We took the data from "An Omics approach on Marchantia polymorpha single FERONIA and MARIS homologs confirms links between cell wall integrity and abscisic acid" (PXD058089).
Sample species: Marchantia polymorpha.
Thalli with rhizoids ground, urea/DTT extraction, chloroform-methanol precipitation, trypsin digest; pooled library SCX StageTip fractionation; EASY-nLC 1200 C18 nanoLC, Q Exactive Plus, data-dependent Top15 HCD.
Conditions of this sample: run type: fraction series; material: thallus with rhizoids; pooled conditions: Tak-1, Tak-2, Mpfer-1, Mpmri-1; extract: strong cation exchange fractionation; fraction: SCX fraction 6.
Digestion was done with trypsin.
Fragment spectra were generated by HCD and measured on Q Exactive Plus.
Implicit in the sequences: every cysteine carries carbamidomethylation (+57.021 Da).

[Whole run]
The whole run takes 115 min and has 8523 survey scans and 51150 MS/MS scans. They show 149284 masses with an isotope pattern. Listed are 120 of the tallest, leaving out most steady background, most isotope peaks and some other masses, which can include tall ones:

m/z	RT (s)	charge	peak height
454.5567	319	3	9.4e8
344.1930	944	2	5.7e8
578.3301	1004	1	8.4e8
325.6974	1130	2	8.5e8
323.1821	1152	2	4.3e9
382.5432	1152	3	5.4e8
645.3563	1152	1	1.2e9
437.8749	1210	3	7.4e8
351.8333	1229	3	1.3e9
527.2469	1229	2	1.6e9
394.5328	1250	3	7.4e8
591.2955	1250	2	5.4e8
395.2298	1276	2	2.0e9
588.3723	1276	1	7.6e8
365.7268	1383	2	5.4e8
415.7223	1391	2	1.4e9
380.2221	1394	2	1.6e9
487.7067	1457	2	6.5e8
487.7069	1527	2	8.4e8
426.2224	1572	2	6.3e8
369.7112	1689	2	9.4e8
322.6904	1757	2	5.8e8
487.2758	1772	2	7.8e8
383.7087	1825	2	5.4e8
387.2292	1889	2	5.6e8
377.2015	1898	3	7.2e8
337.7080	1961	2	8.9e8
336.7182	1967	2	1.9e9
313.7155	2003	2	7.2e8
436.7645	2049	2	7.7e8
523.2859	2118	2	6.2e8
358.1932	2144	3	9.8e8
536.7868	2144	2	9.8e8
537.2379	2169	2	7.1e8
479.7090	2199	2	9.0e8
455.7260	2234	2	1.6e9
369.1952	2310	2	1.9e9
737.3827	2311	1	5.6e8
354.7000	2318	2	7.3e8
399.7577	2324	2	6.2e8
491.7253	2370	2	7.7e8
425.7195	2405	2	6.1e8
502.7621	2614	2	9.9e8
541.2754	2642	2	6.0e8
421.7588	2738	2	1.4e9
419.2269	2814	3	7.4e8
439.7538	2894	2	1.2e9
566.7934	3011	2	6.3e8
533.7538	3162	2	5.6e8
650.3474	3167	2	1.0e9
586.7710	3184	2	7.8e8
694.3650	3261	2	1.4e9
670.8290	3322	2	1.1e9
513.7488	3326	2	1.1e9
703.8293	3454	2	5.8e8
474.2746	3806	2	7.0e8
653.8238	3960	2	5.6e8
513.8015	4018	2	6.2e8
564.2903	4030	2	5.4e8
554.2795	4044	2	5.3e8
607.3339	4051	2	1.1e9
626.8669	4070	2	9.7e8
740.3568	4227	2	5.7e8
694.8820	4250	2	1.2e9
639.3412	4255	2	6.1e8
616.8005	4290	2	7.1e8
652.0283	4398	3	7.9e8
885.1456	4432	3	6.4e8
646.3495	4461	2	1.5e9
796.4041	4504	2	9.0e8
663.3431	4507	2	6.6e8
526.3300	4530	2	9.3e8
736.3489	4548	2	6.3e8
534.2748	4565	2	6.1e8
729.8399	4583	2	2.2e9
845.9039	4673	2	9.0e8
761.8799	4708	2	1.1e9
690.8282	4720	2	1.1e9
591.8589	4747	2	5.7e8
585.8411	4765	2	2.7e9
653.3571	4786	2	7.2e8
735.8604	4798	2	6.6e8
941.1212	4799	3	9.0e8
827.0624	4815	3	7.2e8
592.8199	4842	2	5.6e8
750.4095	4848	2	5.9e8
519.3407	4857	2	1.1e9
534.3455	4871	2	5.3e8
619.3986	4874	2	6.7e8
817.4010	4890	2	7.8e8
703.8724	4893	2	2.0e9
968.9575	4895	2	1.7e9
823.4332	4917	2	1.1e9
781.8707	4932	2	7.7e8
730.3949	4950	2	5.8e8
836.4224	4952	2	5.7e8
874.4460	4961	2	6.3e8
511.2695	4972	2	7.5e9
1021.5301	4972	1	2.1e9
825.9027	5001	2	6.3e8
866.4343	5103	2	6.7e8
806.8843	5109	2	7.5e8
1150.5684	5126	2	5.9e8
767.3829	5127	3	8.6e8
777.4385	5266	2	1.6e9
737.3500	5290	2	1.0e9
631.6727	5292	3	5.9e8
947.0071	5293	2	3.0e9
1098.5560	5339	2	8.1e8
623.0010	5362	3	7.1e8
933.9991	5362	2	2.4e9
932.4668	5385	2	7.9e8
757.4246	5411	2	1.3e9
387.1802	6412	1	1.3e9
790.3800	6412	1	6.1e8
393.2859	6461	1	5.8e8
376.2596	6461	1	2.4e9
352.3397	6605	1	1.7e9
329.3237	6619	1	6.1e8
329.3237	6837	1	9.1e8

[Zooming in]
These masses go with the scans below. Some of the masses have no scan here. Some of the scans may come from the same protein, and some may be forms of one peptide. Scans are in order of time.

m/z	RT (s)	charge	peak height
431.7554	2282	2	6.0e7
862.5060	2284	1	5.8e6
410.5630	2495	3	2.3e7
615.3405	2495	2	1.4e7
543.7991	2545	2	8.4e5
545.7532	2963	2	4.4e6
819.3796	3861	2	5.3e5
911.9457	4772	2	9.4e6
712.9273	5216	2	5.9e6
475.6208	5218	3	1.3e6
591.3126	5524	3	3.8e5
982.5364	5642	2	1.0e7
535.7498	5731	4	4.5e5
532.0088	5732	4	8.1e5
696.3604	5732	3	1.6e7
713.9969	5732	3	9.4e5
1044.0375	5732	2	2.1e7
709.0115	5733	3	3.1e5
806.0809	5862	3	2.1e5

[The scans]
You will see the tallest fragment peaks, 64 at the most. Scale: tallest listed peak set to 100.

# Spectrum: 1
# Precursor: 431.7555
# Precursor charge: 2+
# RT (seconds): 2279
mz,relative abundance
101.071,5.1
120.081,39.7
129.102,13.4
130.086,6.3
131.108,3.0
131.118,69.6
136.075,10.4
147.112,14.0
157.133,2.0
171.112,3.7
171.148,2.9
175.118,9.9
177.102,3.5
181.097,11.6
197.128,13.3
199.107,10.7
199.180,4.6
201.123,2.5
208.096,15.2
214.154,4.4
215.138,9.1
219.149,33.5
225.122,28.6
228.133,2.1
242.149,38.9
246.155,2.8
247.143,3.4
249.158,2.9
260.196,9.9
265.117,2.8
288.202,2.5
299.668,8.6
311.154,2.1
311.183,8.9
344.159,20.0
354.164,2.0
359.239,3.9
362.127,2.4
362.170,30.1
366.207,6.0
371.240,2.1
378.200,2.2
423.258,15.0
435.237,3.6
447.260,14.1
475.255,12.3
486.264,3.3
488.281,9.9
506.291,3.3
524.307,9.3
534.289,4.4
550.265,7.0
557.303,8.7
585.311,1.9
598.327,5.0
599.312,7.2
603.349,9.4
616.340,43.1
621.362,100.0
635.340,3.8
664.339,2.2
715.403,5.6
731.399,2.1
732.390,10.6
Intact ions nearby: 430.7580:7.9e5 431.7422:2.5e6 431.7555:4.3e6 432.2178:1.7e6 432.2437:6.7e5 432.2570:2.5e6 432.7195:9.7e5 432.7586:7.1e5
Candidates, best first:
1. LQPTYLK, probability 99%
Protein: BolA-like protein (AXG93_146s1190, A0A176W7S2)
Peaks accounted for: 147.112: y1, 260.196: y2, 423.258: y3, 524.307: y4, 621.362: y5, 311.183: y5^2, 242.149: b2, 129.102: y1-H2O, 130.086: y1-NH3, 506.291: y4-H2O, 603.349: y5-H2O, 731.399: y6-H2O, 732.390: y6-NH3, 366.207: y6-H2O^2, 225.122: b2-NH3, 214.154: a2, 344.159: internal PTY-H2O, 362.170: internal PTY, 378.200: internal TYL, 475.255: internal PTYL, 101.071: immonium Q, 136.075: immonium Y

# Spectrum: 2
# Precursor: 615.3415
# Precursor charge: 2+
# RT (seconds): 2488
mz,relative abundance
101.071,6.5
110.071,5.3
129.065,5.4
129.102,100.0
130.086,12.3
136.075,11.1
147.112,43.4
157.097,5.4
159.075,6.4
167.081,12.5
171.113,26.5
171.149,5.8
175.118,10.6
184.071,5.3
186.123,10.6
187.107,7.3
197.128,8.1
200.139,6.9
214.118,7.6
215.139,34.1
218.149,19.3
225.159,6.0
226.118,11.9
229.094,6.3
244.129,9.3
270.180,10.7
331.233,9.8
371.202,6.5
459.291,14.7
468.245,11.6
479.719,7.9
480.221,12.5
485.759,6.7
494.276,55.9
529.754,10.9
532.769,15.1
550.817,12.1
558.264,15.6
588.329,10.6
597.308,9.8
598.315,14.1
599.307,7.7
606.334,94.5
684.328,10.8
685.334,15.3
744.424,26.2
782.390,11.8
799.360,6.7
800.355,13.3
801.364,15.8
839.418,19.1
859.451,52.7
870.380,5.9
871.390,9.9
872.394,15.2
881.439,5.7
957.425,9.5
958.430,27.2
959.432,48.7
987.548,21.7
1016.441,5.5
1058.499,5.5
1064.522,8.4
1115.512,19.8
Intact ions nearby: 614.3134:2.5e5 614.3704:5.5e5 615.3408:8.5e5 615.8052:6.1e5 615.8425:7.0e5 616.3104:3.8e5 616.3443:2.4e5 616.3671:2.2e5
Candidates, best first:
1. EIKDGVEGALAK, probability 99%
Protein: Uncharacterized protein (Mp_1g15670, A0AAF6AQJ5)
Peaks accounted for: 147.112: y1, 218.149: y2, 331.233: y3, 459.291: y5, 588.329: y6, 744.424: y8, 859.451: y9, 987.548: y10, 494.276: y10^2, 550.817: y11^2, 129.102: y1-H2O, 130.086: y1-NH3, 200.139: y2-H2O, 485.759: y10-NH3^2, 468.245: b4-H2O, 881.439: b9-H2O, 215.139: a2, 606.334: parent-H2O^2, 101.071: internal GA-CO, 129.065: internal GA, 157.097: internal GV, 244.129: internal KD

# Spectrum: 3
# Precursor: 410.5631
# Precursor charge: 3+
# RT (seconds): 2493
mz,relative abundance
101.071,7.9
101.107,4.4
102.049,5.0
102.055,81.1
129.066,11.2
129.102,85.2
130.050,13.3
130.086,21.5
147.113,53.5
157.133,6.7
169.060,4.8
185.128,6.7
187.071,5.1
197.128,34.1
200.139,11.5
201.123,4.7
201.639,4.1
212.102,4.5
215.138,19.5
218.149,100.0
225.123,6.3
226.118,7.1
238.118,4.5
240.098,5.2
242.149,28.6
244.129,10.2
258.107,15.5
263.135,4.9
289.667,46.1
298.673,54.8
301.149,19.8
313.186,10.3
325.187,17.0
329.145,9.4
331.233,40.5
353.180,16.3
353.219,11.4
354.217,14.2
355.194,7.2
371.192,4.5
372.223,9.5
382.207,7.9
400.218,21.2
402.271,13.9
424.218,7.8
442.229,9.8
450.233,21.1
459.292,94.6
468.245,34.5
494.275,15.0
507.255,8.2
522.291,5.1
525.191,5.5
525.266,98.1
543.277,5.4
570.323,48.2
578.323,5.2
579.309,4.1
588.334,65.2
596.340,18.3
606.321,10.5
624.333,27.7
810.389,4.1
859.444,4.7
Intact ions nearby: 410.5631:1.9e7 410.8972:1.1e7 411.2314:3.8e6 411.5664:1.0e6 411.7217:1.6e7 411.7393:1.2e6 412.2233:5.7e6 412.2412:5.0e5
The same neutral mass as scan 2, at another charge and at about the same time. Shared peaks include that scan's y1, y2, y3, y5, y6, y9 and y10^2.
Candidates, best first:
1. EIKDGVEGALAK, probability 99%
Protein: Uncharacterized protein (Mp_1g15670, A0AAF6AQJ5)
Peaks accounted for: 147.113: y1, 218.149: y2, 331.233: y3, 402.271: y4, 201.639: y4^2, 459.292: y5, 588.334: y6, 859.444: y9, 494.275: y10^2, 543.277: b5, 129.102: y1-H2O, 130.086: y1-NH3, 200.139: y2-H2O, 201.123: y2-NH3, 570.323: y6-H2O, 225.123: b2-H2O, 353.219: b3-H2O, 468.245: b4-H2O, 525.266: b5-H2O, 263.135: b5-H2O^2, 624.333: b6-H2O, 102.055: a1, 215.138: a2, 101.071: internal GA-CO, 129.066: internal GA, 157.133: internal AL-CO, 169.060: internal EG-H2O, 185.128: internal AL, 187.071: internal EG, 240.098: internal EGA-H2O, 242.149: internal GAL, 244.129: internal KD, 258.107: internal EGA, 301.149: internal KDG, 313.186: internal GALA, 371.192: internal EGAL, 400.218: internal KDGV, 101.107: immonium K

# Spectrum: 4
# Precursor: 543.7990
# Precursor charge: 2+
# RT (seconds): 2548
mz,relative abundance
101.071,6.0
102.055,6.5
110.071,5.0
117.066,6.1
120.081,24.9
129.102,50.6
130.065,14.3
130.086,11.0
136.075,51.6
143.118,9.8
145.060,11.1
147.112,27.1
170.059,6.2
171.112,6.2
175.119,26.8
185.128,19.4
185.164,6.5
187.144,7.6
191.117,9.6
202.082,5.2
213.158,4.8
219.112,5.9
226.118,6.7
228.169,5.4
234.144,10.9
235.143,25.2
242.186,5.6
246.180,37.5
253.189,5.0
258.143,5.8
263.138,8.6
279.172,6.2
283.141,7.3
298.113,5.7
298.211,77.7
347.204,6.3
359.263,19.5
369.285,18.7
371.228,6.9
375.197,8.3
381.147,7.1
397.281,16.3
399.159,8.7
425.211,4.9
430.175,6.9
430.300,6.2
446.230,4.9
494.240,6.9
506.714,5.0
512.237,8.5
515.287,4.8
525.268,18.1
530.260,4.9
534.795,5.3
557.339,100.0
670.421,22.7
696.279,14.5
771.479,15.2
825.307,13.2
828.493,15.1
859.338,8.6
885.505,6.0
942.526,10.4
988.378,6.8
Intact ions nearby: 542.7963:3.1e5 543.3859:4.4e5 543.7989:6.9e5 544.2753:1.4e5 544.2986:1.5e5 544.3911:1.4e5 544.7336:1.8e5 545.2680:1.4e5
Candidates, best first:
1. SGGGGTLPITAR, probability 99%
Protein: DNA replication licensing factor MCM3 (AXG93_773s1150, A0A176WCN3)
Peaks accounted for: 175.119: y1, 347.204: y3, 557.339: y5, 670.421: y6, 771.479: y7, 828.493: y8, 885.505: y9, 942.526: y10, 145.060: b2, 202.082: b3, 530.260: b7, 298.113: b5-H2O, 399.159: b6-H2O, 117.066: a2, 534.795: parent-H2O^2

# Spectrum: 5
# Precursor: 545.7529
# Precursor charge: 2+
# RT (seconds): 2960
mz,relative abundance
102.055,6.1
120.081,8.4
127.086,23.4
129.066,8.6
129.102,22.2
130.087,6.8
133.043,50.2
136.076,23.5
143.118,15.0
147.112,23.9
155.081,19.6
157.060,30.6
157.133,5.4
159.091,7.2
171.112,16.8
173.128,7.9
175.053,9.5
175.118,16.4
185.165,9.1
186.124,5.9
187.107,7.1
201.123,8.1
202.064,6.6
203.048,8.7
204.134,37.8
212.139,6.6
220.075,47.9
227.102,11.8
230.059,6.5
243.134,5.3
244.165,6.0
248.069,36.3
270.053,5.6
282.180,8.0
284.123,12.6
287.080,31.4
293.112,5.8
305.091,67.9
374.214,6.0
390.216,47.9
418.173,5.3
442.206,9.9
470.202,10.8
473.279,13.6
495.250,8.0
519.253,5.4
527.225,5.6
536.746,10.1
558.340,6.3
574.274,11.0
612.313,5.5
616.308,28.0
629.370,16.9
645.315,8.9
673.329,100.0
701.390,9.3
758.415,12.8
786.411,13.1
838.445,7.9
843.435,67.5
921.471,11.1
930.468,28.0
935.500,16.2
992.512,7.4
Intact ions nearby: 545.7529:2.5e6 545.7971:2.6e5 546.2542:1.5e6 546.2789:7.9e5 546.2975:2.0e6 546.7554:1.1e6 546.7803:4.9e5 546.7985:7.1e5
Candidates, best first:
1. CSGLGPEWGK, probability 99%
Protein: Uncharacterized protein (Mp_1g15670, A0AAF6AQJ5)
Peaks accounted for: 147.112: y1, 204.134: y2, 390.216: y3, 519.253: y4, 616.308: y5, 673.329: y6, 786.411: y7, 843.435: y8, 930.468: y9, 248.069: b2, 305.091: b3, 418.173: b4, 129.102: y1-H2O, 130.087: y1-NH3, 186.124: y2-H2O, 187.107: y2-NH3, 230.059: b2-H2O, 287.080: b3-H2O, 133.043: a1, 220.075: a2, 536.746: parent-H2O^2, 127.086: internal GP-CO, 155.081: internal GP, 227.102: internal PE, 284.123: internal GPE, 470.202: internal GPEW, 102.055: immonium E, 159.091: immonium W
Probably co-isolated: VAYEAALQAR, charge 2, m/z 546.30; its peaks: 171.112: b2, 175.118: y1, 374.214: y3, 629.370: y6, 758.415: y7, 921.471: y8, 992.512: y9

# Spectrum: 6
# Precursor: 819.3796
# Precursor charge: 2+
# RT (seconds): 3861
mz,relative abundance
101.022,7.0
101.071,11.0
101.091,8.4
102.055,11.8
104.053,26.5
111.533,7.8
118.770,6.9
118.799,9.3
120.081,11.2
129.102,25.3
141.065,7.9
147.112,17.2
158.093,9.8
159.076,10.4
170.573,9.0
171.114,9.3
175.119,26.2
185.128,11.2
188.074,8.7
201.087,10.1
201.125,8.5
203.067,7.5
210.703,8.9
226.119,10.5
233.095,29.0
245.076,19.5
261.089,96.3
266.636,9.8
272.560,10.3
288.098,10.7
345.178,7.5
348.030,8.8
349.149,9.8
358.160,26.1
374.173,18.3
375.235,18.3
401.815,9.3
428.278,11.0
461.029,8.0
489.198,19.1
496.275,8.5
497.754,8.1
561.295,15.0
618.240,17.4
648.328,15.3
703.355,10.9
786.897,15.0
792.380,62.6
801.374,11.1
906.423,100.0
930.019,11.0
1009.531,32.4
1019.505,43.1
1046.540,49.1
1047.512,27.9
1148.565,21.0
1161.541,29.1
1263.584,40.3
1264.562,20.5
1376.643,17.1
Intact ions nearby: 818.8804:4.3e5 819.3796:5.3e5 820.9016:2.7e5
Candidates, best first:
1. MELDELNGSSGETVR as its M+1 isotope, probability 99%
Protein: Uncharacterized protein (Mp_1g15670, A0AAF6AQJ5)
Peaks accounted for: 175.119: y1, 375.235: y3, 561.295: y5, 648.328: y6, 792.380: y8, 906.423: y9, 1019.505: y10, 1263.584: y12, 1376.643: y13, 261.089: b2, 374.173: b3, 489.198: b4, 618.240: b5, 158.093: y1-NH3, 233.095: a2, 245.076: internal DE, 358.160: internal ELD, 102.055: immonium E, 104.053: immonium M

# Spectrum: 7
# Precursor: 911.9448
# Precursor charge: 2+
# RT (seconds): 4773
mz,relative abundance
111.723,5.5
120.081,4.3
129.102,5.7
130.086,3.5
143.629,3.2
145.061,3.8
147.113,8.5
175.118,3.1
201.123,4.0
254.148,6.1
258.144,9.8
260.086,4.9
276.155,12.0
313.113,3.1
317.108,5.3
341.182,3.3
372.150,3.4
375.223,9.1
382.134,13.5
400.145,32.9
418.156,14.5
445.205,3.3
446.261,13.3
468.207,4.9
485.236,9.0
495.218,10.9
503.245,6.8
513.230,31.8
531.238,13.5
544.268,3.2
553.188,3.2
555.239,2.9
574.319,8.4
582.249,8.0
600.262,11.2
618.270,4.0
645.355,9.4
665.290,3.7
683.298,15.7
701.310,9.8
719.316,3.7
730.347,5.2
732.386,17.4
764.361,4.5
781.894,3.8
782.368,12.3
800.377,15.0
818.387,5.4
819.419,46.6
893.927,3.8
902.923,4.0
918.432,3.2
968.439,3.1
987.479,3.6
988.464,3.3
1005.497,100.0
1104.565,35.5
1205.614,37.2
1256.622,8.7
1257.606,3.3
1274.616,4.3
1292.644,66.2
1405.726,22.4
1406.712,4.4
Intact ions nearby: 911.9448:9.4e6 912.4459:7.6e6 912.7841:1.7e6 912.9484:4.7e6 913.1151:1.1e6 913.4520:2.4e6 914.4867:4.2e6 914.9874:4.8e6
Candidates, best first:
1. SGDGTLSTVWSSAQAVEK, probability 99%
Protein: Uncharacterized protein (Mp_1g15670, A0AAF6AQJ5)
Peaks accounted for: 147.113: y1, 276.155: y2, 375.223: y3, 446.261: y4, 574.319: y5, 645.355: y6, 732.386: y7, 819.419: y8, 1005.497: y9, 1104.565: y10, 1205.614: y11, 1292.644: y12, 1405.726: y13, 145.061: b2, 260.086: b3, 317.108: b4, 418.156: b5, 531.238: b6, 618.270: b7, 719.316: b8, 818.387: b9, 129.102: y1-H2O, 130.086: y1-NH3, 258.144: y2-H2O, 987.479: y9-H2O, 988.464: y9-NH3, 544.268: y10-NH3^2, 400.145: b5-H2O, 513.230: b6-H2O, 600.262: b7-H2O, 701.310: b8-H2O, 800.377: b9-H2O, 503.245: a6, 201.123: internal LS

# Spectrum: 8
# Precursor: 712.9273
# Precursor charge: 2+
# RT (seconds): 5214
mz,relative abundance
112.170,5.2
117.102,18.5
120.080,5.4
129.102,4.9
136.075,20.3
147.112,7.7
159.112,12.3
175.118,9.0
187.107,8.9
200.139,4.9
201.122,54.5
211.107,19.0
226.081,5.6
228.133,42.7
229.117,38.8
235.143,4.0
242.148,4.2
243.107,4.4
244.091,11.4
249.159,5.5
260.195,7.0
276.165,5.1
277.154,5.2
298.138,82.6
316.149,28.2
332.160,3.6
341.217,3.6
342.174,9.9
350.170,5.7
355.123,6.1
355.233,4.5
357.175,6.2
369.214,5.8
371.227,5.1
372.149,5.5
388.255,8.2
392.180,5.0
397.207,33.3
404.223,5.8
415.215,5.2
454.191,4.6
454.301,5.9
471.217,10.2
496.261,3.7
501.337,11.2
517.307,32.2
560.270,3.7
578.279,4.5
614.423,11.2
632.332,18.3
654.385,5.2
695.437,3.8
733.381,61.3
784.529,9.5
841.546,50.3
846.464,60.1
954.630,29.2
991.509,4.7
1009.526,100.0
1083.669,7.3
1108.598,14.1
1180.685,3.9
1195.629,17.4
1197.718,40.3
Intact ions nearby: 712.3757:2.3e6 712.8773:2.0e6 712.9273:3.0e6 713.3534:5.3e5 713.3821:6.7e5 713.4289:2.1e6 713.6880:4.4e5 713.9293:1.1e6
Candidates, best first:
1. VQNELGGILLQIK, probability 99%
Protein: Uncharacterized protein (Mp_1g15670, A0AAF6AQJ5)
Peaks accounted for: 147.112: y1, 260.195: y2, 388.255: y3, 501.337: y4, 614.423: y5, 784.529: y7, 841.546: y8, 954.630: y9, 1083.669: y10, 1197.718: y11, 228.133: b2, 342.174: b3, 471.217: b4, 129.102: y1-H2O, 371.227: y3-NH3, 1180.685: y11-NH3, 654.385: y12-H2O^2, 211.107: b2-NH3, 454.191: b4-NH3, 200.139: a2, 341.217: internal LGGI, 355.233: internal LLQ, 357.175: internal NEL, 372.149: internal QNE
Probably co-isolated: DLSVYLTDLQTR, charge 2, m/z 712.38; its peaks: 175.118: y1, 229.117: b2, 276.165: y2, 316.149: b3, 404.223: y3, 415.215: b4, 517.307: y4, 578.279: b5, 632.332: y5, 733.381: y6, 846.464: y7, 1009.526: y8, 1108.598: y9, 1195.629: y10

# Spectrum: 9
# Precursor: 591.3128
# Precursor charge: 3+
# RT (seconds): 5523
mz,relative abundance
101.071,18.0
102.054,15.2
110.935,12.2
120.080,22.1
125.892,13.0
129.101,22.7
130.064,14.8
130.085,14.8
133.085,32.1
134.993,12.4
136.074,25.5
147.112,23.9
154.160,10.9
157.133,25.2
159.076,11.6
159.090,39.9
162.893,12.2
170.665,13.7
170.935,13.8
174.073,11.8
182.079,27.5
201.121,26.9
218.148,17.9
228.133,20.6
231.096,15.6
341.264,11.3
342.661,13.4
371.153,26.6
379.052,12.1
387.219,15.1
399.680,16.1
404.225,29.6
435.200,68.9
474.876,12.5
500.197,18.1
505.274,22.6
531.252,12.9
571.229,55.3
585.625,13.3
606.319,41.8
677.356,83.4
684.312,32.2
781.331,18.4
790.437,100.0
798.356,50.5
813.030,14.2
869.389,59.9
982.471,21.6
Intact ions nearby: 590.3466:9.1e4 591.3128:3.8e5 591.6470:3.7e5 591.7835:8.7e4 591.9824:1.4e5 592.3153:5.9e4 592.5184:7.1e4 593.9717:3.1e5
Candidates, best first:
1. PASDEALNALLATTWAK, probability 99%
Protein: Uncharacterized protein (Mp_1g15670, A0AAF6AQJ5)
Peaks accounted for: 147.112: y1, 218.148: y2, 404.225: y3, 505.274: y4, 606.319: y5, 677.356: y6, 790.437: y7, 371.153: b4, 500.197: b5, 571.229: b6, 684.312: b7, 798.356: b8, 869.389: b9, 982.471: b10, 129.101: y1-H2O, 130.085: y1-NH3, 201.121: y2-NH3, 781.331: b8-NH3, 228.133: a3, 585.625: parent-NH3^3, 159.076: internal AS, 387.219: internal LATT, 102.054: immonium E, 159.090: immonium W

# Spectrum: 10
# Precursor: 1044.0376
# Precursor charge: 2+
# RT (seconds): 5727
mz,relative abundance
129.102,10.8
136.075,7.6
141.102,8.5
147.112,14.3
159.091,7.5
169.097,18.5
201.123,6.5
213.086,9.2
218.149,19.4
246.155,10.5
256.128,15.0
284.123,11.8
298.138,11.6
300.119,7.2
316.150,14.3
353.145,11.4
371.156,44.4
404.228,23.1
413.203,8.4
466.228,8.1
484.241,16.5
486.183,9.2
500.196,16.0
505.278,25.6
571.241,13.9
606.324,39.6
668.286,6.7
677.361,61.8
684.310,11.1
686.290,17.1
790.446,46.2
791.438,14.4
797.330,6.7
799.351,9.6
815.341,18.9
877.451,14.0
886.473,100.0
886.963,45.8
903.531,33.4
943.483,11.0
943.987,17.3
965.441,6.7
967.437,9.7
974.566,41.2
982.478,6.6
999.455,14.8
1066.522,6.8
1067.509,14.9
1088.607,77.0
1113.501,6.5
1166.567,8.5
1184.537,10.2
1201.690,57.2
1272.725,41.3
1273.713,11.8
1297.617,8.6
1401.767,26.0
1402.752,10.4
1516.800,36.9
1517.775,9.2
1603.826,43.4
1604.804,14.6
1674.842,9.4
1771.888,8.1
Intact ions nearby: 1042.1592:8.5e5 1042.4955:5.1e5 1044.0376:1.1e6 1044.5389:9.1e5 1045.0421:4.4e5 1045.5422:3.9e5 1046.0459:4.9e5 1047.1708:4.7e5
Relative to scan 9, the neutral mass is about 315.14 Da heavier. Recurring here: scan 9's y1, y2, y3, y4, y5, y6 and y7. Shifted by that mass: scan 9's b4 to 686.290 (b7 here), b5 to 815.341 (b8 here), b7 to 999.455 (b10 here), b8 to 1113.501 (b11 here), b9 to 1184.537 (b12 here).
Candidates, best first:
1. LSDPASDEALNALLATTWAK, probability 99%
Protein: Uncharacterized protein (Mp_1g15670, A0AAF6AQJ5)
Peaks accounted for: 147.112: y1, 218.149: y2, 404.228: y3, 505.278: y4, 606.324: y5, 677.361: y6, 790.446: y7, 903.531: y8, 974.566: y9, 1088.607: y10, 1201.690: y11, 1272.725: y12, 1401.767: y13, 1516.800: y14, 1603.826: y15, 886.473: y17^2, 943.987: y18^2, 201.123: b2, 316.150: b3, 413.203: b4, 484.241: b5, 686.290: b7, 815.341: b8, 999.455: b10, 1113.501: b11, 1184.537: b12, 1297.617: b13, 129.102: y1-H2O, 877.451: y17-H2O^2, 298.138: b3-H2O, 466.228: b5-H2O, 668.286: b7-H2O, 797.330: b8-H2O, 141.102: internal PA-CO, 169.097: internal PA, 213.086: internal DP, 256.128: internal PAS, 284.123: internal DPA, 300.119: internal SDP, 371.156: internal SDPA, 500.196: internal PASDE, 159.091: immonium W

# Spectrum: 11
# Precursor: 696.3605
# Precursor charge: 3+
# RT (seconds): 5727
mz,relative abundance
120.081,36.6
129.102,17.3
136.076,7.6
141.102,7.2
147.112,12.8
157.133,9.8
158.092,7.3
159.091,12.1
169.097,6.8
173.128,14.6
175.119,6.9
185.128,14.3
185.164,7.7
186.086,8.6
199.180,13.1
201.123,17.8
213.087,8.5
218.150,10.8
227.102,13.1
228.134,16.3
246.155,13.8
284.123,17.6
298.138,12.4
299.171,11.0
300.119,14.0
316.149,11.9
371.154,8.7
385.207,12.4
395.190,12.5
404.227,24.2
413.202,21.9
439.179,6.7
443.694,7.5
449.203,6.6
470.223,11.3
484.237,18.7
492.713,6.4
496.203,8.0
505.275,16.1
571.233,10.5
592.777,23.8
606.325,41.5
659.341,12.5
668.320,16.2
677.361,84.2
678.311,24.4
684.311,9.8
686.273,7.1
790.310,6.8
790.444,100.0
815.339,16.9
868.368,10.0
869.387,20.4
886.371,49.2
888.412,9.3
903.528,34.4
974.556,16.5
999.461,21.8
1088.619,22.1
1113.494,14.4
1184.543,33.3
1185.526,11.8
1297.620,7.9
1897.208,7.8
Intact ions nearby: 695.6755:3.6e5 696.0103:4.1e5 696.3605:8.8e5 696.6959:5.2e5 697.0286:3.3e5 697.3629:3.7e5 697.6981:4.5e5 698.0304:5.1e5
Same neutral mass as scan 10, at another charge and at about the same time. Shared peaks include scan 10's y3, y4, y5, y6, y7, y8, y9 and y10.
Candidates, best first:
1. LSDPASDEALNALLATTWAK, probability 99%
Protein: Uncharacterized protein (Mp_1g15670, A0AAF6AQJ5)
Peaks accounted for: 147.112: y1, 218.150: y2, 404.227: y3, 505.275: y4, 606.325: y5, 677.361: y6, 790.444: y7, 903.528: y8, 974.556: y9, 1088.619: y10, 201.123: b2, 316.149: b3, 413.202: b4, 484.237: b5, 815.339: b8, 886.371: b9, 999.461: b10, 1113.494: b11, 1184.543: b12, 1297.620: b13, 129.102: y1-H2O, 659.341: y6-H2O, 298.138: b3-H2O, 395.190: b4-H2O, 868.368: b9-H2O, 173.128: a2, 385.207: a4, 141.102: internal PA-CO, 157.133: internal AL-CO, 158.092: internal NA-CO, 169.097: internal PA, 185.128: internal AL, 186.086: internal NA, 213.087: internal DP, 228.134: internal LN, 284.123: internal DPA, 299.171: internal ALN, 300.119: internal SDP, 371.154: internal SDPA, 571.233: internal PASDEA, 159.091: immonium W

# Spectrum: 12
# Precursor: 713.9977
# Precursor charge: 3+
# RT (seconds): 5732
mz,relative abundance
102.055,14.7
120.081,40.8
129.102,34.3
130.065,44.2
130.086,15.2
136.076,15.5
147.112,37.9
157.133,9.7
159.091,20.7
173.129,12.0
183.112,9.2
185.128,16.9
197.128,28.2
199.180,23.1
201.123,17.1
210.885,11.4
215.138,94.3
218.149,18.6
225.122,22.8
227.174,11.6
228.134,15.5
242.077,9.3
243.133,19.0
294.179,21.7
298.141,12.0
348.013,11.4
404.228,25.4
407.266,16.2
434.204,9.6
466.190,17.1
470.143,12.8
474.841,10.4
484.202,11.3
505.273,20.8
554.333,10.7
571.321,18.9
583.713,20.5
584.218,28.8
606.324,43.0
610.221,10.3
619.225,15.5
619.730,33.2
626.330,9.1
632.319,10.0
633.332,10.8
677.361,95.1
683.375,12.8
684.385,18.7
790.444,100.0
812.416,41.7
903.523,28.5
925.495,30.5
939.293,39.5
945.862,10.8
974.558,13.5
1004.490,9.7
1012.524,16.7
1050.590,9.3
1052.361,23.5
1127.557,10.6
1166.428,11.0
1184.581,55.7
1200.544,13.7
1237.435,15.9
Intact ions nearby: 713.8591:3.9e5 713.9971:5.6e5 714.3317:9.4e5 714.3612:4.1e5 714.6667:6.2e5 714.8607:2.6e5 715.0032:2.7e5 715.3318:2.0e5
Compared with scan 10, the neutral mass is about 52.91 Da heavier. Recurring here: that scan's y2, y3, y4, y5, y6, y7, y8 and y9. Shifted by that mass: scan 10's b10 to 1052.361, b11 to 1166.428, b12 to 1237.435.
Candidates, best first:
1. LSDPASDEALNALLATTWAK and an iron(III) ion in place of three protons (+52.911 Da), position not fixed by the fragments, probability 90%
Protein: Uncharacterized protein (Mp_1g15670, A0AAF6AQJ5)
Peaks accounted for: 147.112: y1, 218.149: y2, 404.228: y3, 505.273: y4, 606.324: y5, 677.361: y6, 790.444: y7, 903.523: y8, 974.558: y9, 201.123: b2, 939.293: b9, 1052.361: b10, 1166.428: b11, 1237.435: b12, 129.102: y1-H2O, 130.086: y1-NH3, 183.112: b2-H2O, 173.129: a2, 102.055: immonium E, 159.091: immonium W

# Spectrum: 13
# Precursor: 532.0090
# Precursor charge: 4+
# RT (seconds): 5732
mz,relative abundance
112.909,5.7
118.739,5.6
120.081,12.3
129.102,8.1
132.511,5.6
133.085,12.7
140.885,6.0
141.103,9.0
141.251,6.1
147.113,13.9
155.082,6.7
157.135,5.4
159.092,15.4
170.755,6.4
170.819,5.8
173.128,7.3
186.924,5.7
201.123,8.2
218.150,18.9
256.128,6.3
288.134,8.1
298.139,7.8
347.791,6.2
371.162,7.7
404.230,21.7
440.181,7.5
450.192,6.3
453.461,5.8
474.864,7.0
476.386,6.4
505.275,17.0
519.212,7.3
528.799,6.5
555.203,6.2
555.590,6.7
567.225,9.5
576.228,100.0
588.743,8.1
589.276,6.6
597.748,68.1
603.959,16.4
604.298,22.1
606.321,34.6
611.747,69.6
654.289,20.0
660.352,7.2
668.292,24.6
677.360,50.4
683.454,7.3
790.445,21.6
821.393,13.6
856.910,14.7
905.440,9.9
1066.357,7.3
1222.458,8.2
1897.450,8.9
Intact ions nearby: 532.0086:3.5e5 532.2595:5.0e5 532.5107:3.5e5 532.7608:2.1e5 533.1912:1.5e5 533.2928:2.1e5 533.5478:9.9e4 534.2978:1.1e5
Relative to scan 10, this peptide measures about 37.95 Da heavier. The peaks in common include that scan's b2, y1, y2, y3, y4, y5, y6 and y7. Shifted by that mass, divided by the ion's charge: scan 10's y17^2 to 905.440.
Candidates, best first:
1. LSDPASDEALNALLATTWAK plus a calcium ion in place of two protons (+37.947 Da), site not determined, probability 90%
Protein: Uncharacterized protein (Mp_1g15670, A0AAF6AQJ5)
Peaks accounted for: 147.113: y1, 218.150: y2, 404.230: y3, 505.275: y4, 606.321: y5, 677.360: y6, 790.445: y7, 821.393: y15^2, 856.910: y16^2, 905.440: y17^2, 201.123: b2, 129.102: y1-H2O, 298.139: b3-H2O, 173.128: a2, 256.128: internal PAS, 159.092: immonium W

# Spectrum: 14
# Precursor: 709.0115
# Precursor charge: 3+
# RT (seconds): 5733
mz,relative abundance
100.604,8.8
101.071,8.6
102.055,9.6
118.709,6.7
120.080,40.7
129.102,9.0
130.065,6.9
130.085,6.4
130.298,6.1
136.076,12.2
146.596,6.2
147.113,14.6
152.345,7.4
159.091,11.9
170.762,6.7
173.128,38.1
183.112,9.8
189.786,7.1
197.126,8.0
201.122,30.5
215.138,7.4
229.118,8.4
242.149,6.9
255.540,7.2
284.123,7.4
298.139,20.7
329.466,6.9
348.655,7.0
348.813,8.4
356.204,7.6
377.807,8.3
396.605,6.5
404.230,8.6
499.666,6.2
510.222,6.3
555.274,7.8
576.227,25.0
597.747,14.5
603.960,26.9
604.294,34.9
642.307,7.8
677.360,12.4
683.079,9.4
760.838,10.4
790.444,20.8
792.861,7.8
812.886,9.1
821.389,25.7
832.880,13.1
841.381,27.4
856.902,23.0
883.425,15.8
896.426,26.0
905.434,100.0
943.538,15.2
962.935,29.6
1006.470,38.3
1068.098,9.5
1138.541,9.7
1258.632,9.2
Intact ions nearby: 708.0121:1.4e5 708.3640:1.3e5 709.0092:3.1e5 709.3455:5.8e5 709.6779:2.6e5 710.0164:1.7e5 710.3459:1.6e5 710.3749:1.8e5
Candidates, best first:
1. LSDPASDEALNALLATTWAK, carrying a potassium ion in place of a proton (+37.956 Da) at an undetermined site, probability 40%
Protein: Uncharacterized protein (Mp_1g15670, A0AAF6AQJ5), if the peptide is right
Peaks accounted for: 147.113: y1, 404.230: y3, 677.360: y6, 790.444: y7, 821.389: y15^2, 856.902: y16^2, 905.434: y17^2, 603.960: y17^3, 642.307: y18^3, 1006.470: y19^2, 201.122: b2, 129.102: y1-H2O, 130.085: y1-NH3, 812.886: y15-NH3^2, 896.426: y17-H2O^2, 183.112: b2-H2O, 298.139: b3-H2O, 173.128: a2, 284.123: internal DPA, 102.055: immonium E, 159.091: immonium W, 604.294: y17^3 M+1

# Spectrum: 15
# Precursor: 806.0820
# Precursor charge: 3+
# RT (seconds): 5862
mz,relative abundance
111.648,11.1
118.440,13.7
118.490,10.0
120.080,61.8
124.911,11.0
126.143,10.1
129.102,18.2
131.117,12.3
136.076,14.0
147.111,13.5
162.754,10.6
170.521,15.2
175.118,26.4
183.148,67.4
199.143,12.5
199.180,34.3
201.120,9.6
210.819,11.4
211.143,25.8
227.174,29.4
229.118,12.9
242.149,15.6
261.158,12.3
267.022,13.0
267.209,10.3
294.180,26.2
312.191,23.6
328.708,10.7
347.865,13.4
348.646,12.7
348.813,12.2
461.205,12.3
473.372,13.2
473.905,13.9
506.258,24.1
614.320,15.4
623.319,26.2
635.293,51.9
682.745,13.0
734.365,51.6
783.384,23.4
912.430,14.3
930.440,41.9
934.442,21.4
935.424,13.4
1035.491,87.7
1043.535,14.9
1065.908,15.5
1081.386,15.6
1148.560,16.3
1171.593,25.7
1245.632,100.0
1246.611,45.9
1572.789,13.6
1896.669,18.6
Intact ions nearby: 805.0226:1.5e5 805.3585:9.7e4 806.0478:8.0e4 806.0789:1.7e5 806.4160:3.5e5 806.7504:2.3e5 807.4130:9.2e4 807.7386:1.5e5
Candidates, best first:
1. ILENPSEFIQPLTEAVEETTR, probability 99%
Protein: DNA replication licensing factor MCM3 (AXG93_773s1150, A0A176WCN3)
Peaks accounted for: 175.118: y1, 506.258: y4, 635.293: y5, 734.365: y6, 934.442: y8, 1035.491: y9, 1245.632: y11, 623.319: y11^2, 227.174: b2, 783.384: b7, 1043.535: b9, 1171.593: b10, 199.180: a2, 183.148: internal PL-CO, 201.120: internal VE-CO, 211.143: internal PL, 229.118: internal VE, 242.149: internal IQ, 261.158: internal FI, 294.180: internal PLT-H2O, 312.191: internal PLT, 120.080: immonium F

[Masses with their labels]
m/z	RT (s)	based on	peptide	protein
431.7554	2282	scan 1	LQPTYLK	BolA-like protein (A0A176W7S2)
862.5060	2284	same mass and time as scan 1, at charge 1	LQPTYLK	BolA-like protein (A0A176W7S2)
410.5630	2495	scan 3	EIKDGVEGALAK	Uncharacterized protein (A0AAF6AQJ5)
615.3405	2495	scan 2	EIKDGVEGALAK	Uncharacterized protein (A0AAF6AQJ5)
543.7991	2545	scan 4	SGGGGTLPITAR	DNA replication licensing factor MCM3 (A0A176WCN3)
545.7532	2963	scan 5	CSGLGPEWGK	Uncharacterized protein (A0AAF6AQJ5)
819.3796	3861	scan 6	MELDELNGSSGETVR as its M+1 isotope	Uncharacterized protein (A0AAF6AQJ5)
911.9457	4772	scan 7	SGDGTLSTVWSSAQAVEK	Uncharacterized protein (A0AAF6AQJ5)
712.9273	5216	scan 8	VQNELGGILLQIK	Uncharacterized protein (A0AAF6AQJ5)
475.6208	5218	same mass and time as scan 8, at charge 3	VQNELGGILLQIK	Uncharacterized protein (A0AAF6AQJ5)
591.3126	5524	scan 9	PASDEALNALLATTWAK	Uncharacterized protein (A0AAF6AQJ5)
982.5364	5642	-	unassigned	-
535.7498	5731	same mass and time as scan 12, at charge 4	LSDPASDEALNALLATTWAK and an iron(III) ion in place of three protons (+52.911 Da), position not fixed by the fragments	Uncharacterized protein (A0AAF6AQJ5)
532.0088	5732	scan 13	LSDPASDEALNALLATTWAK with a calcium ion in place of two protons (+37.947 Da) (unlocalised)	Uncharacterized protein (A0AAF6AQJ5)
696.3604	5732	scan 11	LSDPASDEALNALLATTWAK	Uncharacterized protein (A0AAF6AQJ5)
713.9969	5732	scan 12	LSDPASDEALNALLATTWAK, carrying an iron(III) ion in place of three protons (+52.911 Da) at an undetermined site	Uncharacterized protein (A0AAF6AQJ5)
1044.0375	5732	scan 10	LSDPASDEALNALLATTWAK	Uncharacterized protein (A0AAF6AQJ5)
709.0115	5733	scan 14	LSDPASDEALNALLATTWAK + a potassium ion in place of a proton (+37.956 Da) (site open) (only a guess)	Uncharacterized protein (A0AAF6AQJ5), if the peptide is right
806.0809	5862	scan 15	ILENPSEFIQPLTEAVEETTR	DNA replication licensing factor MCM3 (A0A176WCN3)

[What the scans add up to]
- Scans 2, 3, 5, 6, 7, 8, 9, 10, 11, 12 and 13: 7 peptides of Uncharacterized protein (Mp_1g15670, A0AAF6AQJ5). These scans cover residues 77-96, 100-129, 139-153, 188-200 and 203-212 of its 230 residues. Scan 14 may belong here too.
- Scans 4 and 15: 2 peptides of DNA replication licensing factor MCM3 (AXG93_773s1150, A0A176WCN3). These scans cover residues 61-81 and 600-611 of its 830 residues.